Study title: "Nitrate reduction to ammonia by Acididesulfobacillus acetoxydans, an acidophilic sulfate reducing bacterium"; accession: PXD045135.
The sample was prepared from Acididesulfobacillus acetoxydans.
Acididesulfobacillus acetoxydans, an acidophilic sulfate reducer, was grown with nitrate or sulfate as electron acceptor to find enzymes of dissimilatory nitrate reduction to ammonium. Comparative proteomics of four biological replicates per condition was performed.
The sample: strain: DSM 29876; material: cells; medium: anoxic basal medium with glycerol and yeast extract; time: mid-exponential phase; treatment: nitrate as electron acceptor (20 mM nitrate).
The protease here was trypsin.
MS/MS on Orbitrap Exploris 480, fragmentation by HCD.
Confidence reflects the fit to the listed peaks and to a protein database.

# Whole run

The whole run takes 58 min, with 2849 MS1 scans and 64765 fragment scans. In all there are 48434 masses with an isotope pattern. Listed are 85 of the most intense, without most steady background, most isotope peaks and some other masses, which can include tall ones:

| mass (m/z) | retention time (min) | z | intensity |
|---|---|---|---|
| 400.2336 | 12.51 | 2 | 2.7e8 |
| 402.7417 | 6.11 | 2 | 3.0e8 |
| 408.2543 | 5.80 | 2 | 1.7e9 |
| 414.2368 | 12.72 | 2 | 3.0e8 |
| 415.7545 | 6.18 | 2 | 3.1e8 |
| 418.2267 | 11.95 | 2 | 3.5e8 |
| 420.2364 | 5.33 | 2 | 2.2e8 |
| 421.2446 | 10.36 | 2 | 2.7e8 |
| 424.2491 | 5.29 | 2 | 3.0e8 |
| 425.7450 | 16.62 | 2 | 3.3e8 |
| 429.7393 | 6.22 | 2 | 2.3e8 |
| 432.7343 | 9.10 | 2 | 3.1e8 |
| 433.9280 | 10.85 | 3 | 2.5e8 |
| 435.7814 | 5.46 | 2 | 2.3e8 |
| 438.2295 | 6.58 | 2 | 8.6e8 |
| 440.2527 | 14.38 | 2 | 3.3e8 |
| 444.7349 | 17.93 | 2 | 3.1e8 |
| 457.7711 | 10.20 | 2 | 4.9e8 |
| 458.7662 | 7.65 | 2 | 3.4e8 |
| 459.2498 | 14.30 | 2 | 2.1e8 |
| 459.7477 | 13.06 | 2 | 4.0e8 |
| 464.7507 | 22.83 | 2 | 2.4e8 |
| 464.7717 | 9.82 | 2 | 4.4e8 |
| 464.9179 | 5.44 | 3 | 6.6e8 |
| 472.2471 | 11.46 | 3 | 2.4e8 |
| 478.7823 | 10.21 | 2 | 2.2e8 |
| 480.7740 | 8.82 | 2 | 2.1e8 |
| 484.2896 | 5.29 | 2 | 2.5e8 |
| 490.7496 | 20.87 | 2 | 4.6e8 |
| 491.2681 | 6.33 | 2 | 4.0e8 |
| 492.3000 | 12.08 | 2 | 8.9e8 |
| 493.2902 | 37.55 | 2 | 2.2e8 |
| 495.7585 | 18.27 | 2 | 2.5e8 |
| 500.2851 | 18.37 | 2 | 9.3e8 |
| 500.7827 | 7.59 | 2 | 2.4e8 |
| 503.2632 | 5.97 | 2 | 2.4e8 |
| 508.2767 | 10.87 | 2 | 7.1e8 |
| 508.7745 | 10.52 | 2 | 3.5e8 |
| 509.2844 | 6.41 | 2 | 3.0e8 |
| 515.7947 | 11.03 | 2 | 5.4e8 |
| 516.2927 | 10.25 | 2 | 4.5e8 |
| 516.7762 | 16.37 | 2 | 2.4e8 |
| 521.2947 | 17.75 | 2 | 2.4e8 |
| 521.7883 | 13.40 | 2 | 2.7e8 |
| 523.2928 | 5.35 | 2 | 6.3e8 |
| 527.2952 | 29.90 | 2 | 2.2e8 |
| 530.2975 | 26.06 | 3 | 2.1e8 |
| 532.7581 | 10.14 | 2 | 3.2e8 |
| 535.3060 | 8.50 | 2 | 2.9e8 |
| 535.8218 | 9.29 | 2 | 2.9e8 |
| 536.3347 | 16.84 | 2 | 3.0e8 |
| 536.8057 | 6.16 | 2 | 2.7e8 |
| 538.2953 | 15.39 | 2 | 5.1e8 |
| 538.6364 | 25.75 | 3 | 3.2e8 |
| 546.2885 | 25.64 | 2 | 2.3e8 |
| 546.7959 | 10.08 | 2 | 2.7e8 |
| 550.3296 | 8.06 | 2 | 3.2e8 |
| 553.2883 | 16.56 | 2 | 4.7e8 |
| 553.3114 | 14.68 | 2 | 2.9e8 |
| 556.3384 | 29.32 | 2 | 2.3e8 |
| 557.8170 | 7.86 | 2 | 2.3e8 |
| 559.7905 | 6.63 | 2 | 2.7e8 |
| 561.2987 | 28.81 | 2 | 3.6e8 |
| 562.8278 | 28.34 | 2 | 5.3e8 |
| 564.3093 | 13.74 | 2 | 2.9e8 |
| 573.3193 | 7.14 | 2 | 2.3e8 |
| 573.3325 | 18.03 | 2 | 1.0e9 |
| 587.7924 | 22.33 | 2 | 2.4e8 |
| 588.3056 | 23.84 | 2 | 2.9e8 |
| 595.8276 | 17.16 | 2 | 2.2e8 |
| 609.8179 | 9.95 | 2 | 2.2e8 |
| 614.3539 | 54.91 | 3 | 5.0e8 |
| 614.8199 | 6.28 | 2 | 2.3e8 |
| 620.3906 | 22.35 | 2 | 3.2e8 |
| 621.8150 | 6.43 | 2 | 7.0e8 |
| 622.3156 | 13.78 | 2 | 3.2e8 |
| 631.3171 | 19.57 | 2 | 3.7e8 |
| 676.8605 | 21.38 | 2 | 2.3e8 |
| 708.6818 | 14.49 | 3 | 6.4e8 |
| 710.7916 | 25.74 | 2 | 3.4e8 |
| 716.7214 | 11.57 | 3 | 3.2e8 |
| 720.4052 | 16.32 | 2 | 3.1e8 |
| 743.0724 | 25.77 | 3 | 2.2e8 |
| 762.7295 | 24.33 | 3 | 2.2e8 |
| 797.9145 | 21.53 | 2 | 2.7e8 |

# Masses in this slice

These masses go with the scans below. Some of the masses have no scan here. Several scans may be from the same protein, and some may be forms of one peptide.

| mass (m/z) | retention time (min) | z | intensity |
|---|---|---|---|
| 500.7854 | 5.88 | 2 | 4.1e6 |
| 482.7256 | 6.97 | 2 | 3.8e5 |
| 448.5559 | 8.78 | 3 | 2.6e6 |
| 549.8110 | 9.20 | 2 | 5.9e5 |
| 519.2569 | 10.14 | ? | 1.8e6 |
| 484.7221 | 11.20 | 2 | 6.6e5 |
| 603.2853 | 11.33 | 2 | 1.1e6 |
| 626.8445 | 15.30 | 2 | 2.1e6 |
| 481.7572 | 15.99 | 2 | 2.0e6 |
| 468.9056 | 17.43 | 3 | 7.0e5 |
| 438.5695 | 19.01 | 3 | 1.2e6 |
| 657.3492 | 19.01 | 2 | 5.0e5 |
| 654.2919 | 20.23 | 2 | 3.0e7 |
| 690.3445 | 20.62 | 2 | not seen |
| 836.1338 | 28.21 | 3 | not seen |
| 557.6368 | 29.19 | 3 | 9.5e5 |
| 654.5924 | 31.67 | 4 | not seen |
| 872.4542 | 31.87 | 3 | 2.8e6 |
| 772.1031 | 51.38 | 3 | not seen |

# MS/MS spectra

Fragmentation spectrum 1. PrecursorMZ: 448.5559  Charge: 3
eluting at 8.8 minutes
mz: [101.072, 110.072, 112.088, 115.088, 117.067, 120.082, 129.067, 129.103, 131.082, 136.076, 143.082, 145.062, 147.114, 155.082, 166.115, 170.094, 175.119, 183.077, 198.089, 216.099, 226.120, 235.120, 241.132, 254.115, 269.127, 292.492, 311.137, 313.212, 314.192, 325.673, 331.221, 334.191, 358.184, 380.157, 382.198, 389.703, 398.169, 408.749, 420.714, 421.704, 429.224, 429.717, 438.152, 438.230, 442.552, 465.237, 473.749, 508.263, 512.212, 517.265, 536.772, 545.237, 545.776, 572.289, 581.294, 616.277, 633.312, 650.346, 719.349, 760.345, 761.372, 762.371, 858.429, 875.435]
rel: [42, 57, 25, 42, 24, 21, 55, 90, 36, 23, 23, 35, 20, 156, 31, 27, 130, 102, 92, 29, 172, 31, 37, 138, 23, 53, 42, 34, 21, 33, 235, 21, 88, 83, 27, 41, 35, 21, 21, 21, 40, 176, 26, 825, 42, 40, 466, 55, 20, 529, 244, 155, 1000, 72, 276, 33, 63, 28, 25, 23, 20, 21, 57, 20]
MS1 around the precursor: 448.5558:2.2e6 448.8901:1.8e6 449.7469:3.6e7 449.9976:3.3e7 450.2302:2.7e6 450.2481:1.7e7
Candidate sequences: {"[Glu->pyro-Glu]-EAAGSAPQFGDRR": "medium, 75%"}
Assigned peaks: {"545.776": "y10²⁺", "438.230": "y7²⁺", "517.265": "y9²⁺", "473.749": "y8²⁺", "581.294": "y11²⁺", "536.772": "y10-H2O²⁺", "331.221": "y2", "429.717": "y7-NH3²⁺", "226.120": "a3", "155.082": "a2", "545.237": "internal-PQFGD", "254.115": "b3", "175.119": "y1", "183.077": "b2", "198.089": "internal-AGS-H2O", "380.157": "b5-H2O", "572.289": "y11-H2O²⁺", "633.312": "y5-NH3", "858.429": "y7-NH3", "508.263": "y9-H2O²⁺", "129.067": "internal-AG", "442.552": "precursor-H2O³⁺", "115.088": "internal-AA-CO", "101.072": "immonium Q", "311.137": "b4", "389.703": "y6²⁺", "465.237": "y8-NH3²⁺", "429.224": "y3-NH3", "145.062": "internal-GS", "398.169": "b5", "313.212": "y2-H2O", "325.673": "y5²⁺", "166.115": "y2²⁺", "216.099": "internal-AGS", "650.346": "y5", "112.088": "immonium R-NH3", "117.067": "internal-GS-CO", "143.082": "internal-AA", "120.082": "immonium F", "314.192": "y2-NH3", "761.372": "y6-NH3"}

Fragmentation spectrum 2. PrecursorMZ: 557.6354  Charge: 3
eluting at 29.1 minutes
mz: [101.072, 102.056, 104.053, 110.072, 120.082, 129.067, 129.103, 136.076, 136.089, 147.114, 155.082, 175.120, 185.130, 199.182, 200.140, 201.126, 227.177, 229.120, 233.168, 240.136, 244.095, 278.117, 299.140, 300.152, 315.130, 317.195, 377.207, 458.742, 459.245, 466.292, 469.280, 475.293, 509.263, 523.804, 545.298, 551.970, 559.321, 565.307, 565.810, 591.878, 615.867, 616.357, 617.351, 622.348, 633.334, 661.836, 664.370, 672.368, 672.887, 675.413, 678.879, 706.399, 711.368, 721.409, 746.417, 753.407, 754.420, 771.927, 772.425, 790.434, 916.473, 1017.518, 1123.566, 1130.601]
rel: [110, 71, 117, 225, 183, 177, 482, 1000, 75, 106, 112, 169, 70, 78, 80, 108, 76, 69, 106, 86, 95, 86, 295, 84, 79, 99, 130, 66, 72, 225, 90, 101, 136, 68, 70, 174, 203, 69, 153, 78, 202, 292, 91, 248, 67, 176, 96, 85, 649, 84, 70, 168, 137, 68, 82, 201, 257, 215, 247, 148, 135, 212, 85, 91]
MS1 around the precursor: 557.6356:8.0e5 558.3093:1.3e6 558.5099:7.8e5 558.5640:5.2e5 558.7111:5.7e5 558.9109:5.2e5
Candidate sequences: {"AGADLLITYHALDAAR": "high, 99%"}
Assigned peaks: {"136.076": "immonium Y", "616.357": "y6", "622.348": "y11²⁺", "772.425": "y14²⁺+i", "110.072": "immonium H", "771.927": "y14²⁺", "1017.518": "y9", "753.407": "y7", "129.067": "b2", "551.970": "precursor-NH3³⁺", "175.120": "y1", "565.810": "y10²⁺", "509.263": "y9²⁺", "916.473": "y8", "377.207": "y7²⁺", "101.072": "a2", "317.195": "y3", "244.095": "internal-GAD", "1130.601": "y10", "315.130": "b4", "459.245": "y8²⁺+i", "678.879": "y12²⁺", "545.298": "y5", "458.742": "y8²⁺"}

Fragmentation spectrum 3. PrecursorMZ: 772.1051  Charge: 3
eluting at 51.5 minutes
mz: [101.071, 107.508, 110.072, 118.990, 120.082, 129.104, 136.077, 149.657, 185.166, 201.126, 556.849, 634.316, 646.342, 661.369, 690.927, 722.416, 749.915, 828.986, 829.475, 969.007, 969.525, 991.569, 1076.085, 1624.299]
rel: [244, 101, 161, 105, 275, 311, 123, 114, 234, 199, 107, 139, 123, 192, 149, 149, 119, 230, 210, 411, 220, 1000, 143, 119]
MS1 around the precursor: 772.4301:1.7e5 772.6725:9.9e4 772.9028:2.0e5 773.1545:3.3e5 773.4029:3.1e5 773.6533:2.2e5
Candidate sequences: no confident match

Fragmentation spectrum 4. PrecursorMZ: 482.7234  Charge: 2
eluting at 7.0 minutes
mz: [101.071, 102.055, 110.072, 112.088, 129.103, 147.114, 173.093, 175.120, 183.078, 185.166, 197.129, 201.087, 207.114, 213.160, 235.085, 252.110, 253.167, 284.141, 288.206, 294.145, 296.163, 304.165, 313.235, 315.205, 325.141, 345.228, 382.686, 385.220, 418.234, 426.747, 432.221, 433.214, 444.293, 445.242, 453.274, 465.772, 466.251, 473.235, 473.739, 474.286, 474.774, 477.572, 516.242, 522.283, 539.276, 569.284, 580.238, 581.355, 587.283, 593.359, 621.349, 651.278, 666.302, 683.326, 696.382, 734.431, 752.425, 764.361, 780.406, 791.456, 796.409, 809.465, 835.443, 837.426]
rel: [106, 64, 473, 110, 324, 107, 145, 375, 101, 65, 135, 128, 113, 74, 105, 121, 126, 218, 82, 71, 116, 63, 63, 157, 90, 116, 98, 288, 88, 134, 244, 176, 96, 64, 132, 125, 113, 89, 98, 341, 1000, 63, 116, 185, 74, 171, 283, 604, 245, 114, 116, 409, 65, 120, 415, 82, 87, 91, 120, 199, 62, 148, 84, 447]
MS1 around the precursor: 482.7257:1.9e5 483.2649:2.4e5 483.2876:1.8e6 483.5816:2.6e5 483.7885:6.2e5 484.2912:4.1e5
Candidate sequences: {"EALAM[Oxidation]EER": "fairly high, 90%"}
Assigned peaks: {"651.278": "y5", "175.120": "y1", "580.238": "y4", "587.283": "y5-CH4SO", "173.093": "a2", "201.087": "b2", "516.242": "y4-CH4SO", "296.163": "b3-H2O", "112.088": "immonium R-NH3", "183.078": "b2-H2O", "382.686": "y6²⁺", "764.361": "y6", "102.055": "a1", "304.165": "y2"}
Probably co-isolated: IRDHVLGR, charge 2, m/z 483.29; its peaks: y3 345.228, b3 385.220, y4 444.293, b4 522.283, y5 581.355, b5 621.349, y6 696.382, b6 734.431, b7 791.456

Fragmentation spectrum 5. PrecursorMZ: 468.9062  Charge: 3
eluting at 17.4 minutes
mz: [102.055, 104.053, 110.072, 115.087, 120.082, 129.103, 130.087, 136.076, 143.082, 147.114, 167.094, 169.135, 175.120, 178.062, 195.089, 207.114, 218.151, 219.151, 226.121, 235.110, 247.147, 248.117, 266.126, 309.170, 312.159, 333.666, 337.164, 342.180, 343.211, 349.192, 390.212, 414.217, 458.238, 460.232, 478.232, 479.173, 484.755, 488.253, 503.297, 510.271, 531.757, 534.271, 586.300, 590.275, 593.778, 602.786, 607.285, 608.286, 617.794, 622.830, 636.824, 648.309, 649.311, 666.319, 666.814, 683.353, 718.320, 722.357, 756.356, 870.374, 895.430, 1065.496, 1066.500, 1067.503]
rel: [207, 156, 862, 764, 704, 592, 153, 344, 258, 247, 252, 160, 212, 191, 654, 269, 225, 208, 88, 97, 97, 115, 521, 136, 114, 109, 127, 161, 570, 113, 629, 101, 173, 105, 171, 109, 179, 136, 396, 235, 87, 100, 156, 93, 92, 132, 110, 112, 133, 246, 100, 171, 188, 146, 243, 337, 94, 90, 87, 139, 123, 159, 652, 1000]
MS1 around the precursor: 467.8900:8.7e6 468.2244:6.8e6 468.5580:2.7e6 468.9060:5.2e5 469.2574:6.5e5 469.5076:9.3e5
Candidate sequences: {"AYKFPDPQDPAR": "high, 99%"}
Assigned peaks: {"120.082": "immonium F", "343.211": "y3", "136.076": "immonium Y", "683.353": "y6", "207.114": "a2", "510.271": "b4", "175.120": "y1", "458.238": "y4", "342.180": "y6²⁺", "586.300": "y5", "666.319": "y6-NH3", "488.253": "internal-KFPD", "895.430": "y8", "607.285": "b11-NH3²⁺", "333.666": "y6-NH3²⁺", "235.110": "b2", "722.357": "b6", "531.757": "b9²⁺"}

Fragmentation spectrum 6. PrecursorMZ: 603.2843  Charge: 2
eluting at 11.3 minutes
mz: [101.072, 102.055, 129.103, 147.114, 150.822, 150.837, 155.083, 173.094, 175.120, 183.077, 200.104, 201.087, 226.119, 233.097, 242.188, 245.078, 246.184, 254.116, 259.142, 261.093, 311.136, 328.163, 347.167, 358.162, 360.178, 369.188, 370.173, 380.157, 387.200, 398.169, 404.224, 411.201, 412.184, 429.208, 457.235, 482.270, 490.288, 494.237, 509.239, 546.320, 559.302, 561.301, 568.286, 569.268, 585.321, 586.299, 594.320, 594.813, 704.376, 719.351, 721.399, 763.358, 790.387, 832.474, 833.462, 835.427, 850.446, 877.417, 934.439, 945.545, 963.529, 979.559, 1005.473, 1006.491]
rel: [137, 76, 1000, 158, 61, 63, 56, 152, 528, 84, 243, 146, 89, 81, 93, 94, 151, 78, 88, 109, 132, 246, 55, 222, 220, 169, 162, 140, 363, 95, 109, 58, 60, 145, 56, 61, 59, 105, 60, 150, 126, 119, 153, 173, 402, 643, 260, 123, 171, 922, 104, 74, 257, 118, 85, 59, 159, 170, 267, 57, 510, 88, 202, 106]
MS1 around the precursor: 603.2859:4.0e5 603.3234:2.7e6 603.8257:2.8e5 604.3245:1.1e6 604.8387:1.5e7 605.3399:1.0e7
Candidate sequences: {"EAAGSAPQFGDR": "high, 99%"}
Assigned peaks: {"719.351": "y6", "175.120": "y1", "934.439": "y9", "790.387": "y7", "200.104": "internal-AAG", "360.178": "y6²⁺", "1005.473": "y10", "877.417": "y8", "173.094": "a2", "201.087": "b2", "101.072": "immonium Q", "311.136": "b4-H2O", "494.237": "y4", "398.169": "b5-H2O", "183.077": "b2-H2O", "254.116": "b3-H2O", "102.055": "a1", "347.167": "y3"}

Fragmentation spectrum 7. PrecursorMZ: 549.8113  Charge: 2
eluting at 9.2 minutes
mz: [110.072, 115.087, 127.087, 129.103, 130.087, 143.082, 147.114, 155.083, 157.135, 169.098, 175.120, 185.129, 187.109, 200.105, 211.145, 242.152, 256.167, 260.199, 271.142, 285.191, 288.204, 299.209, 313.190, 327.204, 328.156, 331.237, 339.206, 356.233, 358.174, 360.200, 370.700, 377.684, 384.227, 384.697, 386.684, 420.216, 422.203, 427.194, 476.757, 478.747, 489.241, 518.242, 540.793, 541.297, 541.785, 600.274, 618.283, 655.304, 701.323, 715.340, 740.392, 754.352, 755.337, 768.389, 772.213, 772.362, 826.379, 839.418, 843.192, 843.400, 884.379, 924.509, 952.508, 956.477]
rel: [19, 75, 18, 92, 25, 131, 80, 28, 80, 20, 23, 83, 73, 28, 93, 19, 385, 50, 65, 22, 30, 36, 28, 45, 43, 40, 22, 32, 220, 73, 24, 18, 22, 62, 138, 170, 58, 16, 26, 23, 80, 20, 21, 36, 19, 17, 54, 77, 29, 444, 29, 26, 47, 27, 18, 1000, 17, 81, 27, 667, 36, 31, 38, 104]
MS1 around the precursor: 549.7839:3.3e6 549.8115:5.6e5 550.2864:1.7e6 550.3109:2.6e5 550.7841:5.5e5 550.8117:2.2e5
Candidate sequences: {"TRMEHIALK": "fairly high, 90%"}
Assigned peaks: {"420.216": "b7²⁺", "129.103": "y1-H2O", "839.418": "b7", "147.114": "y1", "655.304": "b5", "384.697": "b6²⁺", "260.199": "y2", "328.156": "b5²⁺", "331.237": "y3", "952.508": "b8", "541.297": "precursor-NH3²⁺", "924.509": "a8", "740.392": "a6", "768.389": "b6", "476.757": "b8²⁺", "130.087": "y1-NH3", "518.242": "b4", "110.072": "immonium H"}

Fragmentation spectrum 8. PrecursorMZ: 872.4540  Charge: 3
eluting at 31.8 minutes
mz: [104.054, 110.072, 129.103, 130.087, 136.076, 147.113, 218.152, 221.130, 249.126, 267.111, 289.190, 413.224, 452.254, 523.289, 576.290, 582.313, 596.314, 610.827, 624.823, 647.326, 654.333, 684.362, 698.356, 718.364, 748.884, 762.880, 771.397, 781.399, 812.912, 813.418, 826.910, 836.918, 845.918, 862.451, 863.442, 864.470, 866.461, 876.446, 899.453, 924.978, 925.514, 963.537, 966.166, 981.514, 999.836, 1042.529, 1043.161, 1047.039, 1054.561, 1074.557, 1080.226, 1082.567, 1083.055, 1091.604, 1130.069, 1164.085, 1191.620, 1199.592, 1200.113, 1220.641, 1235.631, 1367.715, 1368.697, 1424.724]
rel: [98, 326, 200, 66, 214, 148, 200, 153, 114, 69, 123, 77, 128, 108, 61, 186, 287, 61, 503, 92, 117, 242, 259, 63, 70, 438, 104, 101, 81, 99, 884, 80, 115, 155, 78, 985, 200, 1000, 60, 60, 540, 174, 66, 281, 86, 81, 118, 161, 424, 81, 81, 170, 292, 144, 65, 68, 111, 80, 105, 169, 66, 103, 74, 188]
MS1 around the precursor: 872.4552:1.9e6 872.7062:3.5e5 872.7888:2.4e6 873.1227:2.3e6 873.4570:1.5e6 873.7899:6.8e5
Candidate sequences: {"VGAIREALDEHGFEQVPIMAYAAK": "high, 99%"}
Assigned peaks: {"876.446": "b16²⁺", "864.470": "y8", "826.910": "b15²⁺", "925.514": "b9", "624.823": "b12²⁺", "762.880": "b14²⁺", "1054.561": "b10", "110.072": "immonium H", "596.314": "b11²⁺", "981.514": "b18²⁺", "698.356": "b13²⁺", "684.362": "y12²⁺", "136.076": "immonium Y", "129.103": "a2", "866.461": "precursor-H2O³⁺", "218.152": "y2", "1424.724": "y13", "963.537": "y9", "1082.567": "b20²⁺", "1220.641": "y11", "1047.039": "b19²⁺", "147.113": "y1", "1091.604": "y10", "452.254": "y4", "289.190": "y3", "654.333": "y6", "845.918": "y15²⁺", "1191.620": "b11", "523.289": "y5", "1367.715": "y12", "781.399": "y14²⁺", "104.054": "immonium M", "647.326": "internal-PIMAYA", "836.918": "y15-H2O²⁺", "1199.592": "b22²⁺", "413.224": "internal-PIMA", "267.111": "internal-EH", "1164.085": "b21²⁺", "130.087": "y1-NH3", "576.290": "internal-PIMAY", "610.827": "y11²⁺", "924.978": "b17²⁺"}

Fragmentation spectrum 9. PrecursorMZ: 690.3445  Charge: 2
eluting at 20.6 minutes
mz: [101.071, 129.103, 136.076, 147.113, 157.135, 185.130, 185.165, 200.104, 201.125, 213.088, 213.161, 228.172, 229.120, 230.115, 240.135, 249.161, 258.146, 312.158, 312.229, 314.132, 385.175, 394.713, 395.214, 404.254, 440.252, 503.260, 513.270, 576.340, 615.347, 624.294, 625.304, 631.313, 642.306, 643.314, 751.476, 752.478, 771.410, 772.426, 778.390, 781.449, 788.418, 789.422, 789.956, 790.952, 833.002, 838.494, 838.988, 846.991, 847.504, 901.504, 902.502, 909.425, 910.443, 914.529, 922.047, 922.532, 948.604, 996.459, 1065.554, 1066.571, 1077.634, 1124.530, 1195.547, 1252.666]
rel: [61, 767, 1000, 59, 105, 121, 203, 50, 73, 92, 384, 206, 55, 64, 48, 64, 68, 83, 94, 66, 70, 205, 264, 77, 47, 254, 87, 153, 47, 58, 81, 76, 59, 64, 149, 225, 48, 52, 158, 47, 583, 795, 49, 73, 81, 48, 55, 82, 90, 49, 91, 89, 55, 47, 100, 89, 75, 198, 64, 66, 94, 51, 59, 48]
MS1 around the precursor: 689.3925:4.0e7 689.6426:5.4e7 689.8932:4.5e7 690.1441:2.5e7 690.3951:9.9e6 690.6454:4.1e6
Candidate sequences: {"ALAQSMFQPSGSR": "fairly high, 90%"}
Assigned peaks: {"503.260": "y5", "228.172": "a3", "996.459": "y9", "778.390": "y7", "185.130": "b2", "157.135": "a2", "909.425": "y8", "631.313": "y6", "101.071": "immonium Q", "1195.547": "y11", "1124.530": "y10"}

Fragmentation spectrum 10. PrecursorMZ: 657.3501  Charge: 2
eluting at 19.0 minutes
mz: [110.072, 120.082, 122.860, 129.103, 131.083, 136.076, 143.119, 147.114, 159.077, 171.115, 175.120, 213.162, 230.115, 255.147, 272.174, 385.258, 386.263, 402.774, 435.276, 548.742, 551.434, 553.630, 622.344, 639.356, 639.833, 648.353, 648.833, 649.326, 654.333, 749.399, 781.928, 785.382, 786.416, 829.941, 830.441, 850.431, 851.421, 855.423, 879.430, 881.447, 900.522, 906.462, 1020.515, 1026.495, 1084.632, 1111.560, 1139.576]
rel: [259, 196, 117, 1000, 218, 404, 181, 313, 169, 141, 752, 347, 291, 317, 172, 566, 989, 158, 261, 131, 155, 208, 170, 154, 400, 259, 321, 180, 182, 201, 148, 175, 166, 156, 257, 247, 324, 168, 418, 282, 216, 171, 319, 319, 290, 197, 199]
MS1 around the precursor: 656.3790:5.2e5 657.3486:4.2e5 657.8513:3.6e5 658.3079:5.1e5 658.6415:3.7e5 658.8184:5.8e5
Candidate sequences: {"YLRESTEFLR": "high, 98%"}
Assigned peaks: {"175.120": "y1", "879.430": "b7", "136.076": "immonium Y", "648.833": "precursor-NH3²⁺", "1020.515": "y8-NH3", "1026.495": "b8", "881.447": "y7", "435.276": "y3", "648.353": "precursor-H2O²⁺", "1139.576": "b9", "120.082": "immonium F", "649.326": "b5"}

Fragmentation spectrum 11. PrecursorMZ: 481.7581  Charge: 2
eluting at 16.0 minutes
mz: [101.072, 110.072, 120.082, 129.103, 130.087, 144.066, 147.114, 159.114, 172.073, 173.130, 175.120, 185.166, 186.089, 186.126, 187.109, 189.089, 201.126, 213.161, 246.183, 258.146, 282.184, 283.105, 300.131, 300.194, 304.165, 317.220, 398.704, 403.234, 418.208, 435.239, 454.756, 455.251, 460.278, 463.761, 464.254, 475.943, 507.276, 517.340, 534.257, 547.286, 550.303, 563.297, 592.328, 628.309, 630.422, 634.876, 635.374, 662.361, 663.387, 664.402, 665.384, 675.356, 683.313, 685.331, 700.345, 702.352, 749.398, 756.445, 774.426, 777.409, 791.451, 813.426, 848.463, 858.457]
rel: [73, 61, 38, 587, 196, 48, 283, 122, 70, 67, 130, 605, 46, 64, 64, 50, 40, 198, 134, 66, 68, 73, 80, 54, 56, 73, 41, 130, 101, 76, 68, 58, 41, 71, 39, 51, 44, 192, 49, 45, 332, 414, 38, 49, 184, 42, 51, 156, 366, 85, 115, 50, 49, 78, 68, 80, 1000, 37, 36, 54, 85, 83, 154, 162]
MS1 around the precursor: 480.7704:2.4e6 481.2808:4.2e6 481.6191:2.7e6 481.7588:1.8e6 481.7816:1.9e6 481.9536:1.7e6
Candidate sequences: {"NGQLFVER": "high, 99%"}
Assigned peaks: {"663.387": "y5", "550.303": "y4", "848.463": "y7", "403.234": "y3", "175.120": "y1", "791.451": "y6", "300.131": "b3", "101.072": "immonium Q", "283.105": "b3-NH3", "172.073": "b2", "304.165": "y2", "120.082": "immonium F", "774.426": "y6-NH3"}
Probably co-isolated: IDRENGKISLGLK, charge 3, m/z 481.62; its peaks: y1 147.114, y3 317.220, y5 517.340, b5 628.309, y6 630.422, b6 685.331, b7 813.426

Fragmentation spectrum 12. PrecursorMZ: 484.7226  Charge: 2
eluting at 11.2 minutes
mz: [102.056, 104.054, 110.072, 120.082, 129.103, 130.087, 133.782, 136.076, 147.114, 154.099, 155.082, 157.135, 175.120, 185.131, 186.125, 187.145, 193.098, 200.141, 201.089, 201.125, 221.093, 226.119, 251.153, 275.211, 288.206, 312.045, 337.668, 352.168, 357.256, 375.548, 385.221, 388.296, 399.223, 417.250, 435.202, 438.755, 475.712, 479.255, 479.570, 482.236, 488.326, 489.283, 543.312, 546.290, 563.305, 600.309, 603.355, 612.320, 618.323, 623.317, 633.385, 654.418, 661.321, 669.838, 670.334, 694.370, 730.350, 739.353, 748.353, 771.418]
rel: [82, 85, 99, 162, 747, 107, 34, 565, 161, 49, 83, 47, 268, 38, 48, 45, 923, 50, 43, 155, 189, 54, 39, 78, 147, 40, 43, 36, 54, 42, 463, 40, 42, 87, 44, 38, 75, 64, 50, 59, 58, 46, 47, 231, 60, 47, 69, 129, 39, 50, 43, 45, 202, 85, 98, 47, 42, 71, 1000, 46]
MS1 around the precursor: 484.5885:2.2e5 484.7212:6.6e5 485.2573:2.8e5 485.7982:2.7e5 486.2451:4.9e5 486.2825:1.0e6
Candidate sequences: {"GYSDEELR": "high, 99%"}
Assigned peaks: {"748.353": "y6", "193.098": "a2", "136.076": "immonium Y", "175.120": "y1", "546.290": "y4", "661.321": "y5", "221.093": "b2", "288.206": "y2", "417.250": "y3", "102.056": "immonium E"}

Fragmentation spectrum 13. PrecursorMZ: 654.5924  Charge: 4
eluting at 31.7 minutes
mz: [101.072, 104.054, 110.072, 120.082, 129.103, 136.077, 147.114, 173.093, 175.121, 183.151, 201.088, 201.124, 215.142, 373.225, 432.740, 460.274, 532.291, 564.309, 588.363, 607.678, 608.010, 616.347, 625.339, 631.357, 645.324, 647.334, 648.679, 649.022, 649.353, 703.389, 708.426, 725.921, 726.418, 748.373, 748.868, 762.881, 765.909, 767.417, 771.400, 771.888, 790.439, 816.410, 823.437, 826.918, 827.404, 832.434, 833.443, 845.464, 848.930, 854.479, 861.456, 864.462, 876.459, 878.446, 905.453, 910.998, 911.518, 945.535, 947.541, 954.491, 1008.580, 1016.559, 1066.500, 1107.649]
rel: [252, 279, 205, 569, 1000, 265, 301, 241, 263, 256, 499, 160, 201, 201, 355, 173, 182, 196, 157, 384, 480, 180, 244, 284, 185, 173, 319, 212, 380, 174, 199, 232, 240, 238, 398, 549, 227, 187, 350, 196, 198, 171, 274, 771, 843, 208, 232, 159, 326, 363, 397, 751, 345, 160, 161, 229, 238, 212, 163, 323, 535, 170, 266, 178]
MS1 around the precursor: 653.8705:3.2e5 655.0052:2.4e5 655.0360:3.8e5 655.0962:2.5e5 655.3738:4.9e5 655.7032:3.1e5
The same neutral mass as scan 8, in a different charge state and at about the same time. Shared peaks include that scan's b14²⁺, b15²⁺, y1 and y8.
Candidate sequences: {"VGAIREALDEHGFEQVPIMAYAAK": "low, 60%"}
Assigned peaks: {"129.103": "a2", "826.918": "b15²⁺", "864.462": "y8", "120.082": "immonium F", "762.881": "b14²⁺", "432.740": "y8²⁺", "147.114": "y1", "104.054": "immonium M", "136.077": "immonium Y", "101.072": "immonium Q", "110.072": "immonium H", "767.417": "y7", "201.124": "y2-NH3"}
Probably co-isolated: AALQEHALLALEDKVWR, charge 3, m/z 655.04; its peaks: y1 175.121, y3 460.274, y4 588.363, y6 832.434, b9 947.541, y8 1016.559

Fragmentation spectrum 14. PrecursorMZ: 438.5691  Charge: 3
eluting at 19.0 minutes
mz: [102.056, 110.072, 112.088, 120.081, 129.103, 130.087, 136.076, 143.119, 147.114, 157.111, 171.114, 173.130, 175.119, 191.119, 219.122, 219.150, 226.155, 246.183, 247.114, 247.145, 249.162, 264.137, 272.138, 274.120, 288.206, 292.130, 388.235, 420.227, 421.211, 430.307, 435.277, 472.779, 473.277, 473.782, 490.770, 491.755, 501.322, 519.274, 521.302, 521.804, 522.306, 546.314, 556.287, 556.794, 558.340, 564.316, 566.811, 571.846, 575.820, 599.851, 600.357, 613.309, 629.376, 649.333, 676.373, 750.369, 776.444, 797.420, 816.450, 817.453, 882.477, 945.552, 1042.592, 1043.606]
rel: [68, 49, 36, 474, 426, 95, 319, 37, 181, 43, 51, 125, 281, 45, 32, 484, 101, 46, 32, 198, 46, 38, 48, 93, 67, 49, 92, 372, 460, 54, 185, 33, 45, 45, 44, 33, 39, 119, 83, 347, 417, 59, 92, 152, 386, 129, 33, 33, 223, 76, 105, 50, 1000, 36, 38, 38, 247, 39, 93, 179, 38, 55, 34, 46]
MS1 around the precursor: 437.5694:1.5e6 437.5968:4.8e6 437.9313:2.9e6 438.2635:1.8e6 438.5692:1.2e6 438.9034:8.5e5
Same neutral mass as scan 10, in a different charge state and at about the same time. Shared peaks include that scan's b5, y1 and y3.
Candidate sequences: {"YLRESTEFLR": "high, 99%"}
Assigned peaks: {"120.081": "immonium F", "136.076": "immonium Y", "175.119": "y1", "575.820": "y9²⁺", "435.277": "y3", "564.316": "y4", "519.274": "y8²⁺", "102.056": "immonium E", "288.206": "y2", "546.314": "y4-H2O", "249.162": "a2", "157.111": "y1-H2O", "750.369": "b6", "649.333": "b5", "112.088": "immonium R-NH3", "566.811": "y9-H2O²⁺"}

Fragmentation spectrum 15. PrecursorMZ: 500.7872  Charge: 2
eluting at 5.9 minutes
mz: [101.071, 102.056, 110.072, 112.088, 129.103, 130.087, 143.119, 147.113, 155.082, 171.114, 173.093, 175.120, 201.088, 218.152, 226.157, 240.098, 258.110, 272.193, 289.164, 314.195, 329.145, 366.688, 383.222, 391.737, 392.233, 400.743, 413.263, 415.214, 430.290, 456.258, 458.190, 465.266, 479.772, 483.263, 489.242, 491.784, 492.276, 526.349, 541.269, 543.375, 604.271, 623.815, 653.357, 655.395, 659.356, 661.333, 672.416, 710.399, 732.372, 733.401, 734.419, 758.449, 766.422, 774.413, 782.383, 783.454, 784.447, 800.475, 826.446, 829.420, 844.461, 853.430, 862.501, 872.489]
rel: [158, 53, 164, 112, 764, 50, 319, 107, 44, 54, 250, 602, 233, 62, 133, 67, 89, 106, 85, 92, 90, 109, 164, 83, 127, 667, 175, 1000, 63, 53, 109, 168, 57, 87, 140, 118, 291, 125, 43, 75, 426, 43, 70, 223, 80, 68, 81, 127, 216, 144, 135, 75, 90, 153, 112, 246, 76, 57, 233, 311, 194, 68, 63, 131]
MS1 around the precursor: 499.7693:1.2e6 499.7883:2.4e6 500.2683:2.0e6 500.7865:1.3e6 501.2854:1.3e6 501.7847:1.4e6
Candidate sequences: {"AEQEIVRR": "fairly high, 90%"}
Assigned peaks: {"400.743": "y6²⁺", "175.120": "y1", "492.276": "precursor-NH3²⁺", "173.093": "a2", "783.454": "y6-NH3", "826.446": "b7", "201.088": "b2", "655.395": "y5-NH3", "413.263": "y3-NH3", "465.266": "y7²⁺", "101.071": "immonium Q", "392.233": "y6-NH3²⁺", "526.349": "y4-NH3", "112.088": "immonium R-NH3", "458.190": "b4", "272.193": "y4²⁺", "314.195": "y2-NH3", "329.145": "b3", "391.737": "y6-H2O²⁺", "672.416": "y5", "543.375": "y4", "430.290": "y3", "800.475": "y6", "102.056": "immonium E", "456.258": "y7-H2O²⁺"}
Probably co-isolated: GIPKDAENR, charge 2, m/z 500.27; its peaks: b2 171.114, y2 289.164, y4 489.242, y5 604.271, y6 732.372, y7 829.420

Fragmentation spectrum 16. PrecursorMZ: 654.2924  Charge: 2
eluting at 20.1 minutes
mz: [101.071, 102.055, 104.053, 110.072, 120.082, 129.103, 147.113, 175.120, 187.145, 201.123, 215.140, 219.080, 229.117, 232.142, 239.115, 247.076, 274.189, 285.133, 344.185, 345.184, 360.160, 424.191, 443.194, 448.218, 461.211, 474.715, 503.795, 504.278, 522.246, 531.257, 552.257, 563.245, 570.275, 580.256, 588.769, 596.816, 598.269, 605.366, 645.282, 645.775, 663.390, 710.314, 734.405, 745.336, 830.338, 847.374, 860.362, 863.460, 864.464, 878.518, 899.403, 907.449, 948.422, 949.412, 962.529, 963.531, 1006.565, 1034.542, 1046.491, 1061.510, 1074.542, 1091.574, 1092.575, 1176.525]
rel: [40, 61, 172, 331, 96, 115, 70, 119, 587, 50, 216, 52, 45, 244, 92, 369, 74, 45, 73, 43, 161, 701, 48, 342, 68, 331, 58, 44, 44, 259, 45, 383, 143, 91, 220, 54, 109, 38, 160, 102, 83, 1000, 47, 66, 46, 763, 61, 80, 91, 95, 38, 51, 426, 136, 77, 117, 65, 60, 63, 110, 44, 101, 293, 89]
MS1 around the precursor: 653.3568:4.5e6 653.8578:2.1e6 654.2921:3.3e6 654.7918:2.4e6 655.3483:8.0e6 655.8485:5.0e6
Candidate sequences: {"MDLTHFDSEGR": "high, 99%"}
Assigned peaks: {"710.314": "y6", "847.374": "y7", "424.191": "y7²⁺", "187.145": "internal-LT-CO", "948.422": "y8", "563.245": "y5", "247.076": "b2", "448.218": "y4", "474.715": "y8²⁺", "110.072": "immonium H", "531.257": "y9²⁺", "232.142": "y2", "588.769": "y10²⁺", "215.140": "internal-LT", "104.053": "immonium M", "360.160": "b3", "645.282": "precursor-H2O²⁺", "570.275": "a5", "175.120": "y1", "1061.510": "y9", "598.269": "b5", "645.775": "precursor-NH3²⁺", "120.082": "immonium F", "239.115": "internal-TH", "580.256": "b5-H2O", "1176.525": "y10", "461.211": "b4", "745.336": "b6", "102.055": "immonium E", "860.362": "b7", "219.080": "a2", "201.123": "internal-DL-CO", "443.194": "b4-H2O", "229.117": "internal-DL"}

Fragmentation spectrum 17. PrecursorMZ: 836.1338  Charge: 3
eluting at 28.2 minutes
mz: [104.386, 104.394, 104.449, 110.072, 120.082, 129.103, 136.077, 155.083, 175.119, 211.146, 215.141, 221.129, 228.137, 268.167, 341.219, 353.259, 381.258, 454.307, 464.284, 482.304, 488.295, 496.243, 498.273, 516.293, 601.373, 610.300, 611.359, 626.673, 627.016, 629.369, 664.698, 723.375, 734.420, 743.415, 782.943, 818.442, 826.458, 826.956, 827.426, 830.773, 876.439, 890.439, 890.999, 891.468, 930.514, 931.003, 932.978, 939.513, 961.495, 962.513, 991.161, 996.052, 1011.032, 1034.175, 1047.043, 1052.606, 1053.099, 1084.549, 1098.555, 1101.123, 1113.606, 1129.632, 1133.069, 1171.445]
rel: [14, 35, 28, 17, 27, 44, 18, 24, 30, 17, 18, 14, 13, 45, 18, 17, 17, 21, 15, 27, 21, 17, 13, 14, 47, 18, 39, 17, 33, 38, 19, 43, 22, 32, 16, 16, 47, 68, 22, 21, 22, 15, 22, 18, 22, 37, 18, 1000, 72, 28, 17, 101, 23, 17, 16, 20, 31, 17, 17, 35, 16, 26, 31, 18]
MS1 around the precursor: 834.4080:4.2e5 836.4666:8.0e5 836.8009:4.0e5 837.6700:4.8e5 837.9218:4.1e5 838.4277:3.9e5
Candidate sequences: {"FTGPLLPESPENLPAREELKLR": "fairly high, 90%"}
Assigned peaks: {"939.513": "y16²⁺", "996.052": "y17²⁺", "826.956": "y14²⁺+i", "601.373": "a6", "826.458": "y14²⁺", "268.167": "internal-GPL", "611.359": "b6-H2O", "629.369": "b6", "931.003": "y16-NH3²⁺", "1101.123": "y19²⁺", "1053.099": "y18²⁺+i", "175.119": "y1", "120.082": "immonium F", "1129.632": "y20²⁺", "155.083": "internal-GP", "734.420": "y12²⁺", "930.514": "y16-H2O²⁺", "1052.606": "y18²⁺", "211.146": "internal-PL", "782.943": "y13²⁺", "221.129": "a2", "228.137": "internal-NL", "498.273": "b5-H2O"}

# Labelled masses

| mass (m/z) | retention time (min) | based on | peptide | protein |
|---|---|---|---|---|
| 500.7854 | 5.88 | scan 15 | AEQEIVRR | Undecaprenyldiphospho-muramoylpentapeptide beta-N-acetylglucosaminyltransferase (A0A8S0VVY9) |
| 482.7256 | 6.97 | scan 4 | EALAM[Oxidation]EER | Methyltransferase domain protein (A0A8S0W7N2) |
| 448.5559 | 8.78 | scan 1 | [Glu->pyro-Glu]-EAAGSAPQFGDRR (uncertain) | Delta-aminolevulinic acid dehydratase (A0A8S0WGB8), if the peptide is right |
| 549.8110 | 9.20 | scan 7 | TRMEHIALK | minC |
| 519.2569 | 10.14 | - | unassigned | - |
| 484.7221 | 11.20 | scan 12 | GYSDEELR | minC |
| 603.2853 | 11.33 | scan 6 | EAAGSAPQFGDR | Delta-aminolevulinic acid dehydratase (A0A8S0WGB8) |
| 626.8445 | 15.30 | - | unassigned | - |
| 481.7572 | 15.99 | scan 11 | NGQLFVER | minC |
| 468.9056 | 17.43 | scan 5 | AYKFPDPQDPAR | Uroporphyrinogen decarboxylase (A0A8S0WFG3) |
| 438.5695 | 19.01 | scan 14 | YLRESTEFLR | minC |
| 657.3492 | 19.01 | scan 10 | YLRESTEFLR | minC |
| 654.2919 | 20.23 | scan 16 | MDLTHFDSEGR | moaC |
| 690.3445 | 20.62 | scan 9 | ALAQSMFQPSGSR | Methyltransferase domain protein (A0A8S0W7N2) |
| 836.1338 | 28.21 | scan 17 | FTGPLLPESPENLPAREELKLR | Undecaprenyldiphospho-muramoylpentapeptide beta-N-acetylglucosaminyltransferase (A0A8S0VVY9) |
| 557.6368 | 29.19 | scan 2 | AGADLLITYHALDAAR | Delta-aminolevulinic acid dehydratase (A0A8S0WGB8) |
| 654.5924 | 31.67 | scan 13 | VGAIREALDEHGFEQVPIMAYAAK (uncertain) | Delta-aminolevulinic acid dehydratase (A0A8S0WGB8), if the peptide is right |
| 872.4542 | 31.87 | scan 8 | VGAIREALDEHGFEQVPIMAYAAK | Delta-aminolevulinic acid dehydratase (A0A8S0WGB8) |
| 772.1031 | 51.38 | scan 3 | unassigned | - |

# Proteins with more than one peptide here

- Scans 2, 6 and 8: 3 peptides of Delta-aminolevulinic acid dehydratase (DEACI_2420, A0A8S0WGB8). These scans cover residues 171-194, 205-216 and 304-319 of its 324 residues. Scans 1 and 13 may belong here too.
- Scans 4 and 9: 2 peptides of Methyltransferase domain protein (DEACI_1612, A0A8S0W7N2). These scans cover residues 31-43 and 202-209 of its 229 residues.
- Scans 7, 10, 11, 12 and 14: 4 peptides of Probable septum site-determining protein MinC (minC, A0A8S0WKK3). These scans cover residues 2-10, 36-45, 57-64 and 206-213 of its 224 residues.
- Scans 15 and 17: 2 peptides of Undecaprenyldiphospho-muramoylpentapeptide beta-N-acetylglucosaminyltransferase (DEACI_0885, A0A8S0VVY9). These scans cover residues 93-100 and 190-211 of its 396 residues.